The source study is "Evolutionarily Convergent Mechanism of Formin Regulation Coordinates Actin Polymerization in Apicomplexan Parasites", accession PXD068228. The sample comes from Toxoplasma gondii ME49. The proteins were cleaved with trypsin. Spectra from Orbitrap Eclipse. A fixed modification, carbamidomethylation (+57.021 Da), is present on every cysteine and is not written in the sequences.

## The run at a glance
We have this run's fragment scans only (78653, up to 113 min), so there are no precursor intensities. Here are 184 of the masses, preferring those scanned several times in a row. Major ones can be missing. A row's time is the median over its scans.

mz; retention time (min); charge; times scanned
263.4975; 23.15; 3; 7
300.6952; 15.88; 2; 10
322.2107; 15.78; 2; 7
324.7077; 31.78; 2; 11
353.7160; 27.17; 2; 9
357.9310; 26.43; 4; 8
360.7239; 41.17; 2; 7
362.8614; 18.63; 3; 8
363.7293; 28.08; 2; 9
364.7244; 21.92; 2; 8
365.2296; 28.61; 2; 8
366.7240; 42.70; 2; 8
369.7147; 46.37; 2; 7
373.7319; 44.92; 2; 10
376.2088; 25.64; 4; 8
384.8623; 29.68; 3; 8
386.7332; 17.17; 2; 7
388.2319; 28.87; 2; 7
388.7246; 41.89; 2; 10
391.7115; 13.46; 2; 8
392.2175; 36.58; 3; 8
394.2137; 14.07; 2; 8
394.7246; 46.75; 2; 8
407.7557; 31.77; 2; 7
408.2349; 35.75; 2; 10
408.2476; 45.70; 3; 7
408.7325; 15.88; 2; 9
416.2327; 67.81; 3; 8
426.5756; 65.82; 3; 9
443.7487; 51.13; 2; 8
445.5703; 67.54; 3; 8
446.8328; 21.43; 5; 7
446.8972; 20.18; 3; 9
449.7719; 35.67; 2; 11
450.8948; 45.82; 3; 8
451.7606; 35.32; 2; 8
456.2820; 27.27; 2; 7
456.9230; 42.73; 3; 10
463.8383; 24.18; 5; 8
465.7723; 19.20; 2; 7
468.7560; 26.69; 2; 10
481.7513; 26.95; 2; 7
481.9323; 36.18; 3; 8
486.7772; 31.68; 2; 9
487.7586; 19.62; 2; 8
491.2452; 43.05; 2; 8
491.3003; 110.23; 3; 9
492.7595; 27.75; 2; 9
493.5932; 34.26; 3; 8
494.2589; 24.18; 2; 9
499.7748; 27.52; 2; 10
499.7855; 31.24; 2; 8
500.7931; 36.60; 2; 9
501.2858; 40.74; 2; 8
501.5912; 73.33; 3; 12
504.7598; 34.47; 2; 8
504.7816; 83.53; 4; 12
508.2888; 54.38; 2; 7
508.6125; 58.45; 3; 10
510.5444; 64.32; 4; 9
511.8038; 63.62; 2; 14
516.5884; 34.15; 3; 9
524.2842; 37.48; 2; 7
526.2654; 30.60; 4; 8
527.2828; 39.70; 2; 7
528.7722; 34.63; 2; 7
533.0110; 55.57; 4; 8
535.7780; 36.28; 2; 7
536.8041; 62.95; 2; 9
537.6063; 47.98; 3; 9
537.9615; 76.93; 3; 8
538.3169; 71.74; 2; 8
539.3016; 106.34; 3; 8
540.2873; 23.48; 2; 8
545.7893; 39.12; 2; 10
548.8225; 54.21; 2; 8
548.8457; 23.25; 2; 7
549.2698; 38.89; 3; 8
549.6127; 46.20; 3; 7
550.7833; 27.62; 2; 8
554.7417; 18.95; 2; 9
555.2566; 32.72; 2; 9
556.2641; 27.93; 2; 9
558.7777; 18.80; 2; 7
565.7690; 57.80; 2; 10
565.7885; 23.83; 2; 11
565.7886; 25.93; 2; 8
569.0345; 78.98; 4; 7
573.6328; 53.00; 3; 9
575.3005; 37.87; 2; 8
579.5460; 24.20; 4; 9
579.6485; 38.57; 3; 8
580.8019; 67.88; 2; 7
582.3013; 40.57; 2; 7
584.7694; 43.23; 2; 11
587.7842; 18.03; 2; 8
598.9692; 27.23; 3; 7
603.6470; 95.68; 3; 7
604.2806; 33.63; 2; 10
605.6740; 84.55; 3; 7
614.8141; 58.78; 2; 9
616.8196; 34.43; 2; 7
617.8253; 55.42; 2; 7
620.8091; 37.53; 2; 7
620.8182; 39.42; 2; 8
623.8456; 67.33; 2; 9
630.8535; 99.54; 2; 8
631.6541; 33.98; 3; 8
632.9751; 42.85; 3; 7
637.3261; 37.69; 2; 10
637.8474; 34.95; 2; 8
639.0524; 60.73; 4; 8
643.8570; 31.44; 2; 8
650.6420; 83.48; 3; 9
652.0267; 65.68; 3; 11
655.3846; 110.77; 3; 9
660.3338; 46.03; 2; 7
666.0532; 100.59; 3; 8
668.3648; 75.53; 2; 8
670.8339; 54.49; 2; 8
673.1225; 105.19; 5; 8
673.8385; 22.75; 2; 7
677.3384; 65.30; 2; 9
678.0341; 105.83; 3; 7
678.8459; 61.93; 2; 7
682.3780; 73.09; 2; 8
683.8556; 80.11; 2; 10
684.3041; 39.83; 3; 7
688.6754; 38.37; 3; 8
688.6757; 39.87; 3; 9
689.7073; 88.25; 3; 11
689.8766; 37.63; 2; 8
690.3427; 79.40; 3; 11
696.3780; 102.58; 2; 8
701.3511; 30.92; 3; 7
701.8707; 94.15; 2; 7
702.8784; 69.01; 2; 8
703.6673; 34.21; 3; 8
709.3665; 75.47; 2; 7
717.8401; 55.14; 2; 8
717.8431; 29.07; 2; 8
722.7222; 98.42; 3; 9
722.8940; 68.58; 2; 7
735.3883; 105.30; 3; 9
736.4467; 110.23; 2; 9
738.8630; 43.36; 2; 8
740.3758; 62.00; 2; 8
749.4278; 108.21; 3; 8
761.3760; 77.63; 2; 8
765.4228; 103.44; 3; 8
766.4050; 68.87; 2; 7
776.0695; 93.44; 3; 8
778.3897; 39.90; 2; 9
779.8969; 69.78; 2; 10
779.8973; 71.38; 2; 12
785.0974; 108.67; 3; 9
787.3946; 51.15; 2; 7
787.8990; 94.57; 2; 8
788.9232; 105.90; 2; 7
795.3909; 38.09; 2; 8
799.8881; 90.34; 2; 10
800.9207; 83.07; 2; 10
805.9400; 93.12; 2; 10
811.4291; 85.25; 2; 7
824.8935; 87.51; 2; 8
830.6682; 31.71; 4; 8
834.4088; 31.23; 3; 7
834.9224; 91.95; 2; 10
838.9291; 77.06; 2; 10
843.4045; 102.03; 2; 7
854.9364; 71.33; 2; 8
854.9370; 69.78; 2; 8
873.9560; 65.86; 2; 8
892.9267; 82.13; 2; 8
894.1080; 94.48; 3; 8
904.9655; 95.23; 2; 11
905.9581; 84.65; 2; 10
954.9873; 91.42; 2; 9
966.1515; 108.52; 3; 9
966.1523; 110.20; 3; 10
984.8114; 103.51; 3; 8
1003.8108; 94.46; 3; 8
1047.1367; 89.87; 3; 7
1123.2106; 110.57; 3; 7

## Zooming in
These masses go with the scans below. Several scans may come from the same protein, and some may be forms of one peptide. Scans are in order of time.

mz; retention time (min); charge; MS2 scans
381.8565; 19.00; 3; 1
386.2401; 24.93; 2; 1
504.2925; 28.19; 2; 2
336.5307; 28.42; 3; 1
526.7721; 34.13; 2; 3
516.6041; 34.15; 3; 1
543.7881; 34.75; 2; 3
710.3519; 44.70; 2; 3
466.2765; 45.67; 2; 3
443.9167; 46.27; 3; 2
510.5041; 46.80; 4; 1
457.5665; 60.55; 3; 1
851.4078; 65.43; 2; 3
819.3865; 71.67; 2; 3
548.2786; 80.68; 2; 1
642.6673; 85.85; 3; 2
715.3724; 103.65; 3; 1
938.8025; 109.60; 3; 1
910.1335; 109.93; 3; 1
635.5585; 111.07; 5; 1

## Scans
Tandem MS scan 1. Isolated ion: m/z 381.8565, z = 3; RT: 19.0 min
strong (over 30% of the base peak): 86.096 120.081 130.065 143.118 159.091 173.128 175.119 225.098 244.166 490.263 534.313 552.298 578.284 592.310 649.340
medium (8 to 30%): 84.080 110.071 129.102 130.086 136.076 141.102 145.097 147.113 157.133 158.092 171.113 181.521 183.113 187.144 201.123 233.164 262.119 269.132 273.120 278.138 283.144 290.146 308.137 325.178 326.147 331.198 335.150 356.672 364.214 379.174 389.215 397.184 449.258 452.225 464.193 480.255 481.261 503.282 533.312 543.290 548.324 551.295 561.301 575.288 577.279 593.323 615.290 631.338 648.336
Likeliest peptide: SHTAWATVDR
Chance of being right: 0.99
Runners-up: -
Source protein: Protein kinase domain-containing protein (TGME49_321650, S8F8L2)
Explained peaks:
175.119  y1
490.263  y4
159.091  immonium W
225.098  b2
543.290  y5-H2O
389.215  y3
290.146  y2
110.071  immonium H
561.301  y5
326.147  b3
158.092  y1-NH3
397.184  b4
273.120  y2-NH3
308.137  b3-H2O
379.174  b4-H2O

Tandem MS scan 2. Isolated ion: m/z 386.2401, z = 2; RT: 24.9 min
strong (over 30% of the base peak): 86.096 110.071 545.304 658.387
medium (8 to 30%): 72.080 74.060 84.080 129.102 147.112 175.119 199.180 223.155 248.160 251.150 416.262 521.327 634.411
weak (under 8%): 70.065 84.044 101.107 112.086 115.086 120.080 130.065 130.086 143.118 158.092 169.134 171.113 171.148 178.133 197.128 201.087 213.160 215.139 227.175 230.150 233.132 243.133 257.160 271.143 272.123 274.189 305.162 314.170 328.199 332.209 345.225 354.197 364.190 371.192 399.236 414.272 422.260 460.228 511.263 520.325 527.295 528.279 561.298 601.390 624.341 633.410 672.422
Likeliest peptide: ILEAAVR
Chance of being right: 0.99
Runners-up: -
Source protein: Protein kinase domain-containing protein (TGME49_321650, S8F8L2)
Explained peaks:
86.096  immonium L/I
545.304  y5
658.387  y6
416.262  y4
199.180  a2
175.119  y1
72.080  immonium V
227.175  b2
527.295  y5-H2O
158.092  y1-NH3
257.160  y2-NH3
345.225  y3
84.044  immonium E-H2O
143.118  internal AV-CO
171.113  internal AV
272.123  internal EAA
328.199  y3-NH3
215.139  internal LE-CO
201.087  internal EA
528.279  y5-NH3
399.236  y4-NH3
243.133  internal LE
371.192  internal EAAV
314.170  internal LEA
274.189  y2
112.086  immonium R-NH3

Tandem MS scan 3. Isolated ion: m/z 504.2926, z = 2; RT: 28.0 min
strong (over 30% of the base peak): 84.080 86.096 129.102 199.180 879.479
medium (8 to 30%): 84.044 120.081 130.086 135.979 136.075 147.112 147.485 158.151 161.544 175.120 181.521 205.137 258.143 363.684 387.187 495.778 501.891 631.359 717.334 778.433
Likeliest peptide: KTFLLEEK
Chance of being right: 0.99
Runners-up: -
Source protein: Protein kinase domain-containing protein (TGME49_321650, S8F8L2)
Explained peaks:
84.080  immonium K-NH3
129.102  y1-H2O
86.096  immonium L/I
879.479  y7
778.433  y6
147.112  y1
258.143  y2-H2O
387.187  y3-H2O
631.359  y5
120.081  immonium F
130.086  y1-NH3
84.044  immonium E-H2O
495.778  prec-NH3++

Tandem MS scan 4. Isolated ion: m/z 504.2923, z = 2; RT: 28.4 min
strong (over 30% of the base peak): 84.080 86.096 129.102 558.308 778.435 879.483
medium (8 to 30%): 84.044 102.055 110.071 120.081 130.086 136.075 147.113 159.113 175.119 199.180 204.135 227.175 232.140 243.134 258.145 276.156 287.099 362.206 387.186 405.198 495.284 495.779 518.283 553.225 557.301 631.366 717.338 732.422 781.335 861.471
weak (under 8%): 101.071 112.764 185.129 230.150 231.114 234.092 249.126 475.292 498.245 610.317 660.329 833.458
Same precursor as scan 3 and at about the same time. Recurring here: scan 3's y1, y5, y6 and y7.
Likeliest peptide: KTFLLEEK
Chance of being right: 0.99
Runners-up: -
Source protein: Protein kinase domain-containing protein (TGME49_321650, S8F8L2)
Explained peaks:
129.102  y1-H2O
84.080  immonium K-NH3
879.483  y7
86.096  immonium L/I
778.435  y6
147.113  y1
199.180  internal LL-CO
495.779  prec-NH3++
276.156  y2
120.081  immonium F
258.145  y2-H2O
102.055  immonium E
861.471  b7
631.366  y5
130.086  y1-NH3
518.283  y4
227.175  internal LL
84.044  immonium E-H2O
495.284  prec-H2O++
405.198  y3
362.206  internal TFL
732.422  b6
243.134  internal LE
387.186  y3-H2O
475.292  internal TFLL
230.150  b2

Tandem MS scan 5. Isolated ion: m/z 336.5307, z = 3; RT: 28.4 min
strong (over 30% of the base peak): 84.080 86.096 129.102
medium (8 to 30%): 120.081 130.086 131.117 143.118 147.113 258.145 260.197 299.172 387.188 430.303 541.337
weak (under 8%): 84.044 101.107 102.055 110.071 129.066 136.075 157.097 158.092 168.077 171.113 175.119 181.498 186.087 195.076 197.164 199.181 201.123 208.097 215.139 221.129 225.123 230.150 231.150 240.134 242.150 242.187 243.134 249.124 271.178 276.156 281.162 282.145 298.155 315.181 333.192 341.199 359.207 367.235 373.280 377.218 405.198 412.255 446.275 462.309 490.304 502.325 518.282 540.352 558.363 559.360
The same neutral mass as scan 4, in a different charge state and at about the same time. Recurring here: that scan's b2, y1, y2, y3 and y4.
Likeliest peptide: KTFLLEEK
Chance of being right: 0.99
Runners-up: -
Source protein: Protein kinase domain-containing protein (TGME49_321650, S8F8L2)
Explained peaks:
86.096  immonium L/I
84.080  immonium K-NH3
129.102  y1-H2O
147.113  y1
130.086  y1-NH3
120.081  immonium F
387.188  y3-H2O
258.145  y2-H2O
84.044  immonium E-H2O
215.139  internal LE-CO
276.156  y2
243.134  internal LE
377.218  b3
518.282  y4
490.304  b4
249.124  internal TF
225.123  internal LE-H2O
102.055  immonium E
101.107  a1
405.198  y3
359.207  b3-H2O
462.309  a4
221.129  internal TF-CO
230.150  b2

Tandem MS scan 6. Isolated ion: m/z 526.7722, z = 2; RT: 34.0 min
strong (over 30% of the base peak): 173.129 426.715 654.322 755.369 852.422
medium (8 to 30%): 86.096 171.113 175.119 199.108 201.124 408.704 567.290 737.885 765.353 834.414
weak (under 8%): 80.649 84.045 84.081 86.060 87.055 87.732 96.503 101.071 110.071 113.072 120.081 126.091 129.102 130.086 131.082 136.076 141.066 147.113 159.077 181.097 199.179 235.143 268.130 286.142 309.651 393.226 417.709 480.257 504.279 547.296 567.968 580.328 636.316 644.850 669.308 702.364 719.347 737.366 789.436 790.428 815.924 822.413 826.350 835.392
Likeliest peptide: SLPTSSSAFR
Chance of being right: 0.99
Runners-up: -
Source protein: Protein kinase domain-containing protein (TGME49_321650, S8F8L2)
Explained peaks:
426.715  y8++
852.422  y8
654.322  y6
755.369  y7
173.129  a2
171.113  internal PT-CO
199.108  internal PT
567.290  y5
86.096  immonium L/I
201.124  b2
175.119  y1
834.414  y8-H2O
417.709  y8-H2O++
480.257  y4
181.097  internal PT-H2O
120.081  immonium F
268.130  internal PTS-H2O
636.316  y6-H2O
131.082  internal SA-CO
286.142  internal PTS
159.077  internal SA
393.226  y3
141.066  internal SA-H2O
835.392  y8-NH3

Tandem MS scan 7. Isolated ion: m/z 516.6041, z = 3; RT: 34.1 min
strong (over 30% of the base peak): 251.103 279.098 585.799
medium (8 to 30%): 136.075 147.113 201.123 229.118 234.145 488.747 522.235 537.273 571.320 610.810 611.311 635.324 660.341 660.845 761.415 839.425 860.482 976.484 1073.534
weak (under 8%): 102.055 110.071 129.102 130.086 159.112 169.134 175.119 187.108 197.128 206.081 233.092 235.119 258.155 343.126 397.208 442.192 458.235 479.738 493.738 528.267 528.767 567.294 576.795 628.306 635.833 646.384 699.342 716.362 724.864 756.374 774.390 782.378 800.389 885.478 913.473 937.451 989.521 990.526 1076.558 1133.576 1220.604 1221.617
Likeliest peptide: VEVSGSEVDETIRK
Chance of being right: 0.99
Runners-up: -
Source protein: Protein kinase domain-containing protein (TGME49_321650, S8F8L2)
Explained peaks:
201.123  a2
229.118  b2
761.415  y6
611.311  y11++ M+1
610.810  y11++
660.845  y12++ M+1
660.341  y12++
860.482  y7
147.113  y1
1221.617  y11 M+1
567.294  y10++
129.102  y1-H2O
1220.604  y11
1133.576  y10
397.208  b4-H2O
646.384  y5
130.086  y1-NH3
990.526  y8 M+1
989.521  y8
102.055  immonium E
1076.558  y9
724.864  y13++

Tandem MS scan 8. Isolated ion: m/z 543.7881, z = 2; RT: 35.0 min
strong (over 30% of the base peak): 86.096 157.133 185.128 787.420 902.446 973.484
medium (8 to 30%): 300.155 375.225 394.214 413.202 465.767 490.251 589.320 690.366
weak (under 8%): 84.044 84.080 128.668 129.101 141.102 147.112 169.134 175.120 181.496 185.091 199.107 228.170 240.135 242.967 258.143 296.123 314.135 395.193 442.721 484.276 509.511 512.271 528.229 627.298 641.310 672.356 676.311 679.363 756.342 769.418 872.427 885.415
Likeliest peptide: IADPTVDVEK
Chance of being right: 0.99
Runners-up: -
Source protein: Protein kinase domain-containing protein (TGME49_321650, S8F8L2)
Explained peaks:
787.420  y7
86.096  immonium L/I
902.446  y8
973.484  y9
157.133  a2
185.128  b2
394.214  y7++
300.155  b3
690.366  y6
490.251  y4
589.320  y5
413.202  internal DPTV
375.225  y3
129.101  y1-H2O
512.271  internal PTVDV
641.310  internal PTVDVE
147.112  y1
199.107  internal PT
442.721  y8-H2O++
258.143  y2-H2O
672.356  y6-H2O
314.135  internal DPT
84.044  immonium E-H2O
885.415  y8-NH3
296.123  internal DPT-H2O
84.080  immonium K-NH3

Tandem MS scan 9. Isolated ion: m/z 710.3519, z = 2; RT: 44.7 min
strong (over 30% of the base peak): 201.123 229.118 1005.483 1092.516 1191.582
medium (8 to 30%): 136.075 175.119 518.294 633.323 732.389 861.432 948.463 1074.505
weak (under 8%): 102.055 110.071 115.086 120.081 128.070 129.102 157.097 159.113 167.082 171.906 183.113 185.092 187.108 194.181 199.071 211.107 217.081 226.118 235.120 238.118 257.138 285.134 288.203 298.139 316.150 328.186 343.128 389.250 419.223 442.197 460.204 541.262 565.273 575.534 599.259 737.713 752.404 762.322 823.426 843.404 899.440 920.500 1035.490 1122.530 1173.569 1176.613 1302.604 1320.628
Against scan 7, the neutral mass is about 128.10 Da lighter. The peaks in common include scan 7's b2. Shifted by that mass: that scan's y5 to 518.294 (y4 here), y6 to 633.323 (y5 here), y7 to 732.389 (y6 here), y8 to 861.432 (y7 here), y9 to 948.463 (y8 here).
Likeliest peptide: VEVSGSEVDETIR
Chance of being right: 0.99
Runners-up: -
Source protein: Protein kinase domain-containing protein (TGME49_321650, S8F8L2)
Explained peaks:
1092.516  y10
229.118  b2
1191.582  y11
1005.483  y9
201.123  a2
732.389  y6
948.463  y8
518.294  y4
861.432  y7
633.323  y5
1074.505  y10-H2O
175.119  y1
187.108  internal VS
1320.628  y12
328.186  b3
1173.569  y11-H2O
389.250  y3
102.055  immonium E
298.139  internal EVS-H2O
217.081  internal SE
541.262  b6-H2O
288.203  y2
316.150  internal EVS
159.113  internal VS-CO
211.107  b2-H2O
199.071  internal SE-H2O
Further peaks fit a co-eluting peptide: HFAENYSSSEPSPDTDVRVDHPSAPAPHVGGSAK (5+, m/z 709.93): b2 285.134, y5 419.223, b5 599.259, y8 752.404, b6 762.322, y10 920.500

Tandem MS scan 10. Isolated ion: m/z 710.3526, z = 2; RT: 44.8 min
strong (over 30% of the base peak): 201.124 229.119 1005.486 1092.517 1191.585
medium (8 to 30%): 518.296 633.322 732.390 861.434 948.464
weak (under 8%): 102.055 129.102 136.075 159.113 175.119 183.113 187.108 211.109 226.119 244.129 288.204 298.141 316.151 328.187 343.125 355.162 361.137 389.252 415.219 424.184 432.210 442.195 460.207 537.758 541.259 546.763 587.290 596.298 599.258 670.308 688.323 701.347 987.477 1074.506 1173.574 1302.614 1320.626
Same precursor as scan 9 and at about the same time. Recurring here: that scan's y5, y6, y7, y8, y9, y10, y11 and y12.
Likeliest peptide: VEVSGSEVDETIR
Chance of being right: 0.99
Runners-up: -
Source protein: Protein kinase domain-containing protein (TGME49_321650, S8F8L2)
Explained peaks:
1092.517  y10
229.119  b2
1191.585  y11
1005.486  y9
201.124  a2
948.464  y8
732.390  y6
633.322  y5
861.434  y7
518.296  y4
1074.506  y10-H2O
328.187  b3
187.108  internal VS
1320.626  y12
175.119  y1
389.252  y3
1173.574  y11-H2O
1302.614  y12-H2O
415.219  b4
546.763  y10++
596.298  y11++
159.113  internal VS-CO
298.141  internal EVS-H2O
316.151  internal EVS
587.290  y11-H2O++
987.477  y9-H2O
226.119  internal VSG-H2O
537.758  y10-H2O++
102.055  immonium E
688.323  b7
701.347  prec-H2O++
361.137  internal SGSE
244.129  internal VSG
211.109  b2-H2O
541.259  b6-H2O
288.204  y2
670.308  b7-H2O

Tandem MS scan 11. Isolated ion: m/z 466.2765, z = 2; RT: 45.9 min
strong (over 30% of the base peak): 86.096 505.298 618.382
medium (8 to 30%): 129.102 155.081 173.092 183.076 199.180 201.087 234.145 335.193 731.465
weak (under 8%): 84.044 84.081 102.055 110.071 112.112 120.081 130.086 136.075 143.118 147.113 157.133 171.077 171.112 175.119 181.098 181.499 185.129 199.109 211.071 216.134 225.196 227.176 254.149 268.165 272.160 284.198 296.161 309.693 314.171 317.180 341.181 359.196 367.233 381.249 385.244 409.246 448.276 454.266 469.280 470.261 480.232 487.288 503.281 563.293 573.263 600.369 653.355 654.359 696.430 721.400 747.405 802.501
Likeliest peptide: EALIGLTSK
Chance of being right: 0.99
Runners-up: -
Source protein: Protein kinase domain-containing protein (TGME49_321650, S8F8L2)
Explained peaks:
505.298  y5
86.096  immonium L/I
618.382  y6
335.193  y3
731.465  y7
173.092  a2
201.087  b2
234.145  y2
199.180  internal LI-CO
183.076  b2-H2O
129.102  y1-H2O
147.113  y1
314.171  b3
296.161  b3-H2O
448.276  y4
102.055  a1
171.112  internal IG
157.133  internal AL-CO
84.081  immonium K-NH3
487.288  y5-H2O
143.118  internal IG-CO
130.086  y1-NH3
284.198  internal LIG
272.160  internal GLT
409.246  b4-H2O
309.693  y6++
216.134  y2-H2O
227.176  internal LI
802.501  y8
84.044  immonium E-H2O
600.369  y6-H2O
385.244  internal IGLT
254.149  internal GLT-H2O
317.180  y3-H2O
185.129  internal AL

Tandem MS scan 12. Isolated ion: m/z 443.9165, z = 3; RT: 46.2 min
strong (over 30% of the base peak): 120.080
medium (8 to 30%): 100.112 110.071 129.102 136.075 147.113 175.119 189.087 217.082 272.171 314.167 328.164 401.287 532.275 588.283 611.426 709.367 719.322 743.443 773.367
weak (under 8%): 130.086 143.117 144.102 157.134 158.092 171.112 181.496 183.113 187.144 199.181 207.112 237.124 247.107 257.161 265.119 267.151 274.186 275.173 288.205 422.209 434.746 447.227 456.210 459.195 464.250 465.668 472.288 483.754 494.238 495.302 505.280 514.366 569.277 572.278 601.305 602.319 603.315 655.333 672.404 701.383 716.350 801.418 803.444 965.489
Likeliest peptide: LYHTGM(ox)PLLIR
Chance of being right: 0.99
Runners-up: -
Source protein: Protein kinase domain-containing protein (TGME49_321650, S8F8L2)
Explained peaks:
136.075  immonium Y
401.287  y3
611.426  y5
175.119  y1
110.071  immonium H
719.322  b6
288.205  y2
514.366  y4
158.092  y1-NH3
459.195  internal YHTG
572.278  b5

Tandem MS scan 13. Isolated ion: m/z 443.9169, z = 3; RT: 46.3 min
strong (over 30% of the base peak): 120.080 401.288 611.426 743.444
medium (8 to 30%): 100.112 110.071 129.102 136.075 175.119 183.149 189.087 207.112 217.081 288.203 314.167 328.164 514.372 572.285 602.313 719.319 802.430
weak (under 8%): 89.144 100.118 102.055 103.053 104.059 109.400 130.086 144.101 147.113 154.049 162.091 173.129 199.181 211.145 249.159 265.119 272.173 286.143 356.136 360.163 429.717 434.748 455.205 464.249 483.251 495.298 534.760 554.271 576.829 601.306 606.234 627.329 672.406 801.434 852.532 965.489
Same precursor as scan 12 and at about the same time. Shared peaks include scan 12's b5, b6, y1, y2, y3, y4 and y5.
Likeliest peptide: LYHTGM(ox)PLLIR
Chance of being right: 0.99
Runners-up: -
Source protein: Protein kinase domain-containing protein (TGME49_321650, S8F8L2)
Explained peaks:
611.426  y5
401.288  y3
719.319  b6
136.075  immonium Y
175.119  y1
110.071  immonium H
288.203  y2
514.372  y4
572.285  b5
554.271  b5-H2O
852.532  y8-CH4SO
360.163  b6++
249.159  a2

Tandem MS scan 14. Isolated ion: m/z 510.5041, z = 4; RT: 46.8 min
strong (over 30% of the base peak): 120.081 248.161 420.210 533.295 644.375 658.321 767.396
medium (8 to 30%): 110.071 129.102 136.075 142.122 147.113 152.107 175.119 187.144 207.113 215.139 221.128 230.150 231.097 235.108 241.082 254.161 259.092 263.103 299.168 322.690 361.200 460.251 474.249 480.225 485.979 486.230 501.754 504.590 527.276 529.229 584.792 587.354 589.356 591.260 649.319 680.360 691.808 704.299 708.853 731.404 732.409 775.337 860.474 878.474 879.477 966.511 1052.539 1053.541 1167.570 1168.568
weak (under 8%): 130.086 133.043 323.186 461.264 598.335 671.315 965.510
Likeliest peptide: EETGGKKDDQALSFLGDTK
Chance of being right: 0.90
Runners-up: -
Source protein: Protein kinase domain-containing protein (TGME49_321650, S8F8L2)
Explained peaks:
120.081  immonium F
420.210  y4
248.161  y2
533.295  y5
767.396  y7
129.102  y1-H2O
147.113  y1
680.360  y6
241.082  b2-H2O
259.092  b2
230.150  y2-H2O
231.097  a2
130.086  y1-NH3
671.315  b13-H2O++

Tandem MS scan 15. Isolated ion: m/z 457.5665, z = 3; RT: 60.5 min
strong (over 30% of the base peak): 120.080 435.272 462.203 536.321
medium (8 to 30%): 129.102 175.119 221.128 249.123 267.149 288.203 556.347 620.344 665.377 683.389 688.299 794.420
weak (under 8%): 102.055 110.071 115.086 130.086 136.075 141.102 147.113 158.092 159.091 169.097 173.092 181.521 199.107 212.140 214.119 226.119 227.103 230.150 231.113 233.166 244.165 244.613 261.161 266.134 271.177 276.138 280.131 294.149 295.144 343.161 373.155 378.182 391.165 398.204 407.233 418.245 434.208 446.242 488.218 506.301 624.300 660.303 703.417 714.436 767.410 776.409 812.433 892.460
Likeliest peptide: M(ox)KDAPEFTFLR
Chance of being right: 0.99
Runners-up: -
Source protein: Protein kinase domain-containing protein (TGME49_321650, S8F8L2)
Explained peaks:
120.080  immonium F
536.321  y4
435.272  y3
462.203  b4
683.389  y5
175.119  y1
688.299  b6
288.203  y2
794.420  y6-H2O
221.128  internal FT-CO
665.377  y5-H2O
249.123  internal FT
227.103  internal PE
812.433  y6
271.177  y2-NH3
398.204  y6-NH3++
276.138  b2
102.055  immonium E
280.131  b5++
391.165  b3
624.300  b6-CH4SO
418.245  y3-NH3
199.107  internal PE-CO
660.303  a6
212.140  b2-CH4SO
446.242  y7-H2O++
141.102  internal AP-CO
373.155  b3-H2O
231.113  internal FT-H2O
169.097  internal AP
158.092  y1-NH3
261.161  internal FL
434.208  a4
233.166  internal FL-CO
892.460  y7-NH3

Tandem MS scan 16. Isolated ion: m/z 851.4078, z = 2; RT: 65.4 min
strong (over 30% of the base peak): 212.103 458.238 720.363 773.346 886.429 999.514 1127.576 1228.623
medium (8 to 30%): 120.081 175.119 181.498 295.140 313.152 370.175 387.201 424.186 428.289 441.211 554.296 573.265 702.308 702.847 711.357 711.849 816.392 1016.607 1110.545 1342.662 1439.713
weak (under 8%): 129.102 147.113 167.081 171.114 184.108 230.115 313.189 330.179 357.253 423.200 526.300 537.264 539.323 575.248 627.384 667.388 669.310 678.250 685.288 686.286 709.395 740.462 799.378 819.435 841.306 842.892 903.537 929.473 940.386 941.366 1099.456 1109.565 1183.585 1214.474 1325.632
Likeliest peptide: FDPNTQLIAEDAPDR
Chance of being right: 0.99
Runners-up: -
Source protein: Protein kinase domain-containing protein (TGME49_321650, S8F8L2)
Explained peaks:
773.346  y7
886.429  y8
999.514  y9
458.238  y4
720.363  y13++
1127.576  y10
1228.623  y11
212.103  internal PN
711.357  y13-H2O++
702.308  y6
554.296  internal PNTQL
313.152  internal PNT
441.211  y4-NH3
711.849  y13-NH3++
1439.713  y13
573.265  y5
387.201  y3
1342.662  y12
175.119  y1
295.140  internal PNT-H2O
816.392  b7
370.175  y3-NH3
1110.545  y10-NH3
120.081  immonium F
230.115  internal TQ
929.473  b8
575.248  b5
184.108  internal PN-CO
686.286  b6-NH3
1109.565  y10-H2O
1325.632  y12-NH3
842.892  prec-NH3++

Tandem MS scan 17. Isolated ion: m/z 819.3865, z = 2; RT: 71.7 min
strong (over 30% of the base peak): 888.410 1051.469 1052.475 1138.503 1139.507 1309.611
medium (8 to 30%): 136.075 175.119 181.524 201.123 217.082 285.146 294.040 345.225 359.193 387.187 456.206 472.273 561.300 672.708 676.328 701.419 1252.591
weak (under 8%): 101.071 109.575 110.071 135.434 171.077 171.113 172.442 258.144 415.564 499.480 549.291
Likeliest peptide: TDLGLSYPDDSELGR
Chance of being right: 0.99
Runners-up: -
Source protein: Protein kinase domain-containing protein (TGME49_321650, S8F8L2)
Explained peaks:
888.410  y8
1138.503  y10
1051.469  y9
561.300  y5
387.187  b4
217.082  b2
175.119  y1
676.328  y6
345.225  y3
136.075  immonium Y
201.123  internal LS
359.193  a4
258.144  internal GLS
171.113  internal LG

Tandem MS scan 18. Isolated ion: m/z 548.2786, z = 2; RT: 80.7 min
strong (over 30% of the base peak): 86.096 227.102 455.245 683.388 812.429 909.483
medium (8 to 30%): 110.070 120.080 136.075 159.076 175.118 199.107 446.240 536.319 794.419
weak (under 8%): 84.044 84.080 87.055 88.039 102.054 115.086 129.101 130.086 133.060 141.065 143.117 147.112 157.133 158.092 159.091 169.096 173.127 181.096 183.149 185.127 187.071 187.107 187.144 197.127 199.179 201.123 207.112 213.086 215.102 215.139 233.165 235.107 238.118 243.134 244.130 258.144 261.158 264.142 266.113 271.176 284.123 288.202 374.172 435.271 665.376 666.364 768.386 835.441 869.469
Relative to scan 15, the neutral mass is about 275.14 Da lighter. Shared peaks include that scan's y1, y2, y3, y4, y5 and y6. Shifted by that mass: that scan's b4 to 187.071 (b2 here).
Likeliest peptide: DAPEFTFLR
Chance of being right: 0.99
Runners-up: -
Source protein: Protein kinase domain-containing protein (TGME49_321650, S8F8L2)
Explained peaks:
683.388  y5
455.245  y7++
812.429  y6
909.483  y7
86.096  immonium L/I
227.102  internal PE
199.107  internal PE-CO
159.076  a2
536.319  y4
120.080  immonium F
175.118  y1
446.240  y7-H2O++
794.419  y6-H2O
187.071  b2
435.271  y3
84.044  immonium E-H2O
374.172  internal PEF
102.054  immonium E
288.202  y2
261.158  internal FL
88.039  a1
665.376  y5-H2O
271.176  y2-NH3
266.113  b3-H2O
158.092  y1-NH3
233.165  internal FL-CO
284.123  b3
666.364  y5-NH3
169.096  internal AP

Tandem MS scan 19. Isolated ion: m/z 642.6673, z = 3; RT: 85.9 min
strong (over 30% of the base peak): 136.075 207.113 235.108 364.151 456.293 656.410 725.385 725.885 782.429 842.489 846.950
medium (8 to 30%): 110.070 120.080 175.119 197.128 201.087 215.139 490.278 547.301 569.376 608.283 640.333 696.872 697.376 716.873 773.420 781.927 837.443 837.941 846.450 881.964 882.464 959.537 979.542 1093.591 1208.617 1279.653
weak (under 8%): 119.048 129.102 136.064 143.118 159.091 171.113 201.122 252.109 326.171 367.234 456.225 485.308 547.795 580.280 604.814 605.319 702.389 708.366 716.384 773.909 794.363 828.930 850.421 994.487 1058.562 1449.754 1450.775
Likeliest peptide: YAEIGLADNHWSLPLAR
Chance of being right: 0.99
Runners-up: -
Source protein: Protein kinase domain-containing protein (TGME49_321650, S8F8L2)
Explained peaks:
136.075  immonium Y
725.885  y13++ M+1
207.113  a2
235.108  b2
725.385  y13++
842.489  y7
656.410  y6
456.293  y4
364.151  b3
846.950  y15++ M+1
716.873  y13-NH3++
640.333  y11++
781.927  y14++
846.450  y15++
175.119  y1
837.941  y15-NH3++
882.464  y16++ M+1
979.542  y8
1208.617  y10
547.301  y9++
569.376  y5
697.376  y12++ M+1
490.278  y8++
881.964  y16++
1279.653  y11
201.087  internal AE
837.443  y15-H2O++
696.872  y12++
110.070  immonium H
1093.591  y9
773.420  y14-NH3++
171.113  internal IG
1449.754  y13
605.319  y10++ M+1
143.118  internal IG-CO
159.091  immonium W
716.384  y13-H2O++
201.122  internal SL
252.109  internal NH
604.814  y10++

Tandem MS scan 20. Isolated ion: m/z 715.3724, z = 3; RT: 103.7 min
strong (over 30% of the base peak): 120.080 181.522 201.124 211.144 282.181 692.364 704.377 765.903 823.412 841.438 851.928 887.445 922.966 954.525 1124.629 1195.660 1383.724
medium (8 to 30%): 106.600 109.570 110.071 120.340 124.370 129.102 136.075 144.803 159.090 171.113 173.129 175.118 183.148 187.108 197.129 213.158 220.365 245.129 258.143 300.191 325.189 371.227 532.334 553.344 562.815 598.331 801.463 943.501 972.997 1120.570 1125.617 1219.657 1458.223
Likeliest peptide: LSVAAGDFGMAGLLHGDMILR
Chance of being right: 0.99
Runners-up: -
Source protein: Protein kinase domain-containing protein (TGME49_321650, S8F8L2)
Explained peaks:
922.966  y18++
1124.629  y10
841.438  y7
887.445  y17++
851.928  y16++
954.525  y8
282.181  b3-H2O
201.124  b2
1195.660  y11
704.377  y6
120.080  immonium F
765.903  y14++
692.364  y13++
823.412  y15++
1383.724  y13
598.331  y11++
532.334  y4
110.071  immonium H
371.227  b4
258.143  internal SVA
175.118  y1
173.129  a2
562.815  y10++
171.113  internal VA
300.191  b3
187.108  internal SV

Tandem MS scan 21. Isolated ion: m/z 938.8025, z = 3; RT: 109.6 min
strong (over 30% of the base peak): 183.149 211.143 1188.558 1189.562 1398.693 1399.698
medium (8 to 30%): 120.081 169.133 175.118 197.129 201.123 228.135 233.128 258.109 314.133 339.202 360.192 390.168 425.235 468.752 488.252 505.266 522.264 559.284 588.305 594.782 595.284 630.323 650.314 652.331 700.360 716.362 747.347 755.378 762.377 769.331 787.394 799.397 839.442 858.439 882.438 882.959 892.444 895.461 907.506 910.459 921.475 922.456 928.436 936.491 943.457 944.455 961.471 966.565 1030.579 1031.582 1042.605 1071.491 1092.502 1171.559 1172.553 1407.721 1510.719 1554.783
Likeliest peptide: LDPVYQAATETVQPLPYEFFTEQK
Chance of being right: 0.99
Runners-up: -
Source protein: Protein kinase domain-containing protein (TGME49_321650, S8F8L2)
Explained peaks:
1189.562  b11
1188.558  y9
1399.698  b13-NH3
1398.693  y11
211.143  internal PL
183.149  internal PL-CO
595.284  y9++ M+1
505.266  y4
1172.553  b11-NH3
858.439  b8
594.782  y9++
1171.559  b11-H2O
799.397  y6
652.331  y5
928.436  y7
588.305  b5
488.252  internal PVYQ
201.123  a2
716.362  b6
339.202  internal QPL
197.129  internal PV
787.394  b7
559.284  internal PVYQA
755.378  y12-NH3++
228.135  internal VQ
169.133  internal PV-CO
630.323  internal PVYQAA
390.168  internal PYE
258.109  internal EQ
120.081  immonium F
360.192  internal PVY
1071.491  b10-NH3
425.235  b4

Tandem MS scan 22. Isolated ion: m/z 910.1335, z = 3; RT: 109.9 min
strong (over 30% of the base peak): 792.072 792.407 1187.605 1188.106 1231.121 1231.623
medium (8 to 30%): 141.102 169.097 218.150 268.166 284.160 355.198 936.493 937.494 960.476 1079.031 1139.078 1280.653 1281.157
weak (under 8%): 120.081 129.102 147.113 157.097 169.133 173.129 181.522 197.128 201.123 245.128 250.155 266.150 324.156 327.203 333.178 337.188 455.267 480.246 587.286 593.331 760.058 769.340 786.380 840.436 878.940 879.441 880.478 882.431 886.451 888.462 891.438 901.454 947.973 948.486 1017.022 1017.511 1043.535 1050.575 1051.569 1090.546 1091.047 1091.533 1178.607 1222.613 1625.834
Likeliest peptide: APVSPPFLYGLEREEYSSLLFDAK
Chance of being right: 0.99
Runners-up: -
Source protein: Protein kinase domain-containing protein (TGME49_321650, S8F8L2)
Explained peaks:
1188.106  y20++ M+1
1231.623  y21++ M+1
1187.605  y20++
1231.121  y21++
1139.078  y19++
1281.157  y22++ M+1
169.097  b2
355.198  b4
141.102  a2
1280.653  y22++
218.150  y2
284.160  internal PVS
268.166  b3
960.476  y16++
480.246  y4
1091.047  y18++ M+1
337.188  b4-H2O
120.081  immonium F
250.155  b3-H2O
333.178  y3
593.331  y5
879.441  y15++ M+1
886.451  y23+++
1178.607  y20-H2O++
147.113  y1
1090.546  y18++
878.940  y15++
266.150  internal PVS-H2O
129.102  y1-H2O
201.123  y2-NH3
1222.613  y21-NH3++
1017.022  y17++
1043.535  y9
327.203  a4
880.478  y8
455.267  internal PPFL

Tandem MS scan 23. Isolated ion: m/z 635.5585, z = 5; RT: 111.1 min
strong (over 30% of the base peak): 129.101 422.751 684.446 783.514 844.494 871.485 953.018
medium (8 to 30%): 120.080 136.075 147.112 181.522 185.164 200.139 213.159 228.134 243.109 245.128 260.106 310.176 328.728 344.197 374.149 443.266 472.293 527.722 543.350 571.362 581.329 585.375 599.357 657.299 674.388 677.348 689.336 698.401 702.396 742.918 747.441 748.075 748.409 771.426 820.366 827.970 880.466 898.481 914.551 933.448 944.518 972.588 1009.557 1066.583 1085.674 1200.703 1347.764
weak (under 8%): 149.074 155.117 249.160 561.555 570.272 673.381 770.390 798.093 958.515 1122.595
Likeliest peptide: LVKPFVVMQNLYSLGHFDIKPPNLLYK
Chance of being right: 0.99
Runners-up: -
Source protein: Protein kinase domain-containing protein (TGME49_321650, S8F8L2)
Explained peaks:
844.494  y7
684.446  b6
129.101  y1-H2O
783.514  b7
871.485  y15++
422.751  y7++
953.018  y16++
136.075  immonium Y
771.426  y13++
200.139  internal NL-CO
185.164  a2
472.293  internal VKPF
344.197  internal PFV
747.441  y6
120.080  immonium F
260.106  internal MQ
1066.583  y18++
310.176  y2
213.159  b2
827.970  y14++
245.128  internal PF
443.266  internal PFVV
972.588  y8
674.388  y11++
581.329  y15+++
1085.674  y9
914.551  b8
228.134  internal NL
1009.557  y17++
1347.764  y11
742.918  y12++
585.375  b5
243.109  internal QN
1200.703  y10
374.149  internal MQN
147.112  y1
673.381  y17+++

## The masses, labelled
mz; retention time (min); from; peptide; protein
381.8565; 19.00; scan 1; SHTAWATVDR; Protein kinase domain-containing protein (S8F8L2)
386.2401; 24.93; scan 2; ILEAAVR; Protein kinase domain-containing protein (S8F8L2)
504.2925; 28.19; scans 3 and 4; KTFLLEEK; Protein kinase domain-containing protein (S8F8L2)
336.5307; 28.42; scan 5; KTFLLEEK; Protein kinase domain-containing protein (S8F8L2)
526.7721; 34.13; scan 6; SLPTSSSAFR; Protein kinase domain-containing protein (S8F8L2)
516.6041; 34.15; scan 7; VEVSGSEVDETIRK; Protein kinase domain-containing protein (S8F8L2)
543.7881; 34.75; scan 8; IADPTVDVEK; Protein kinase domain-containing protein (S8F8L2)
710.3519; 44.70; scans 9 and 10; VEVSGSEVDETIR; Protein kinase domain-containing protein (S8F8L2)
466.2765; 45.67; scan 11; EALIGLTSK; Protein kinase domain-containing protein (S8F8L2)
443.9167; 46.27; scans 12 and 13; LYHTGM(ox)PLLIR; Protein kinase domain-containing protein (S8F8L2)
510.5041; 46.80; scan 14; EETGGKKDDQALSFLGDTK; Protein kinase domain-containing protein (S8F8L2)
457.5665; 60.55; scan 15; M(ox)KDAPEFTFLR; Protein kinase domain-containing protein (S8F8L2)
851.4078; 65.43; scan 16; FDPNTQLIAEDAPDR; Protein kinase domain-containing protein (S8F8L2)
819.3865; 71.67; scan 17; TDLGLSYPDDSELGR; Protein kinase domain-containing protein (S8F8L2)
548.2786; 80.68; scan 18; DAPEFTFLR; Protein kinase domain-containing protein (S8F8L2)
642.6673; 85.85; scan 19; YAEIGLADNHWSLPLAR; Protein kinase domain-containing protein (S8F8L2)
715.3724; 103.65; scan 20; LSVAAGDFGMAGLLHGDMILR; Protein kinase domain-containing protein (S8F8L2)
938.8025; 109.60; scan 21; LDPVYQAATETVQPLPYEFFTEQK; Protein kinase domain-containing protein (S8F8L2)
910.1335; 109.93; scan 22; APVSPPFLYGLEREEYSSLLFDAK; Protein kinase domain-containing protein (S8F8L2)
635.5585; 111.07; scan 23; LVKPFVVMQNLYSLGHFDIKPPNLLYK; Protein kinase domain-containing protein (S8F8L2)

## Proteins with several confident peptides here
- Scans 1, 2, 3, 4, 5, 6, 7, 8, 9, 10, 11, 12, 13, 14, 15, 16, 17, 18, 19, 20, 21, 22 and 23: 19 peptides of Protein kinase domain-containing protein (TGME49_321650, S8F8L2). These scans cover residues 269-287, 405-414, 419-428, 498-514, 569-604, 616-636, 696-706, 737-747, 841-864, 871-884, 927-934, 949-963, 970-984, 993-1002, 1099-1105 and 1134-1157 of its 1375 residues.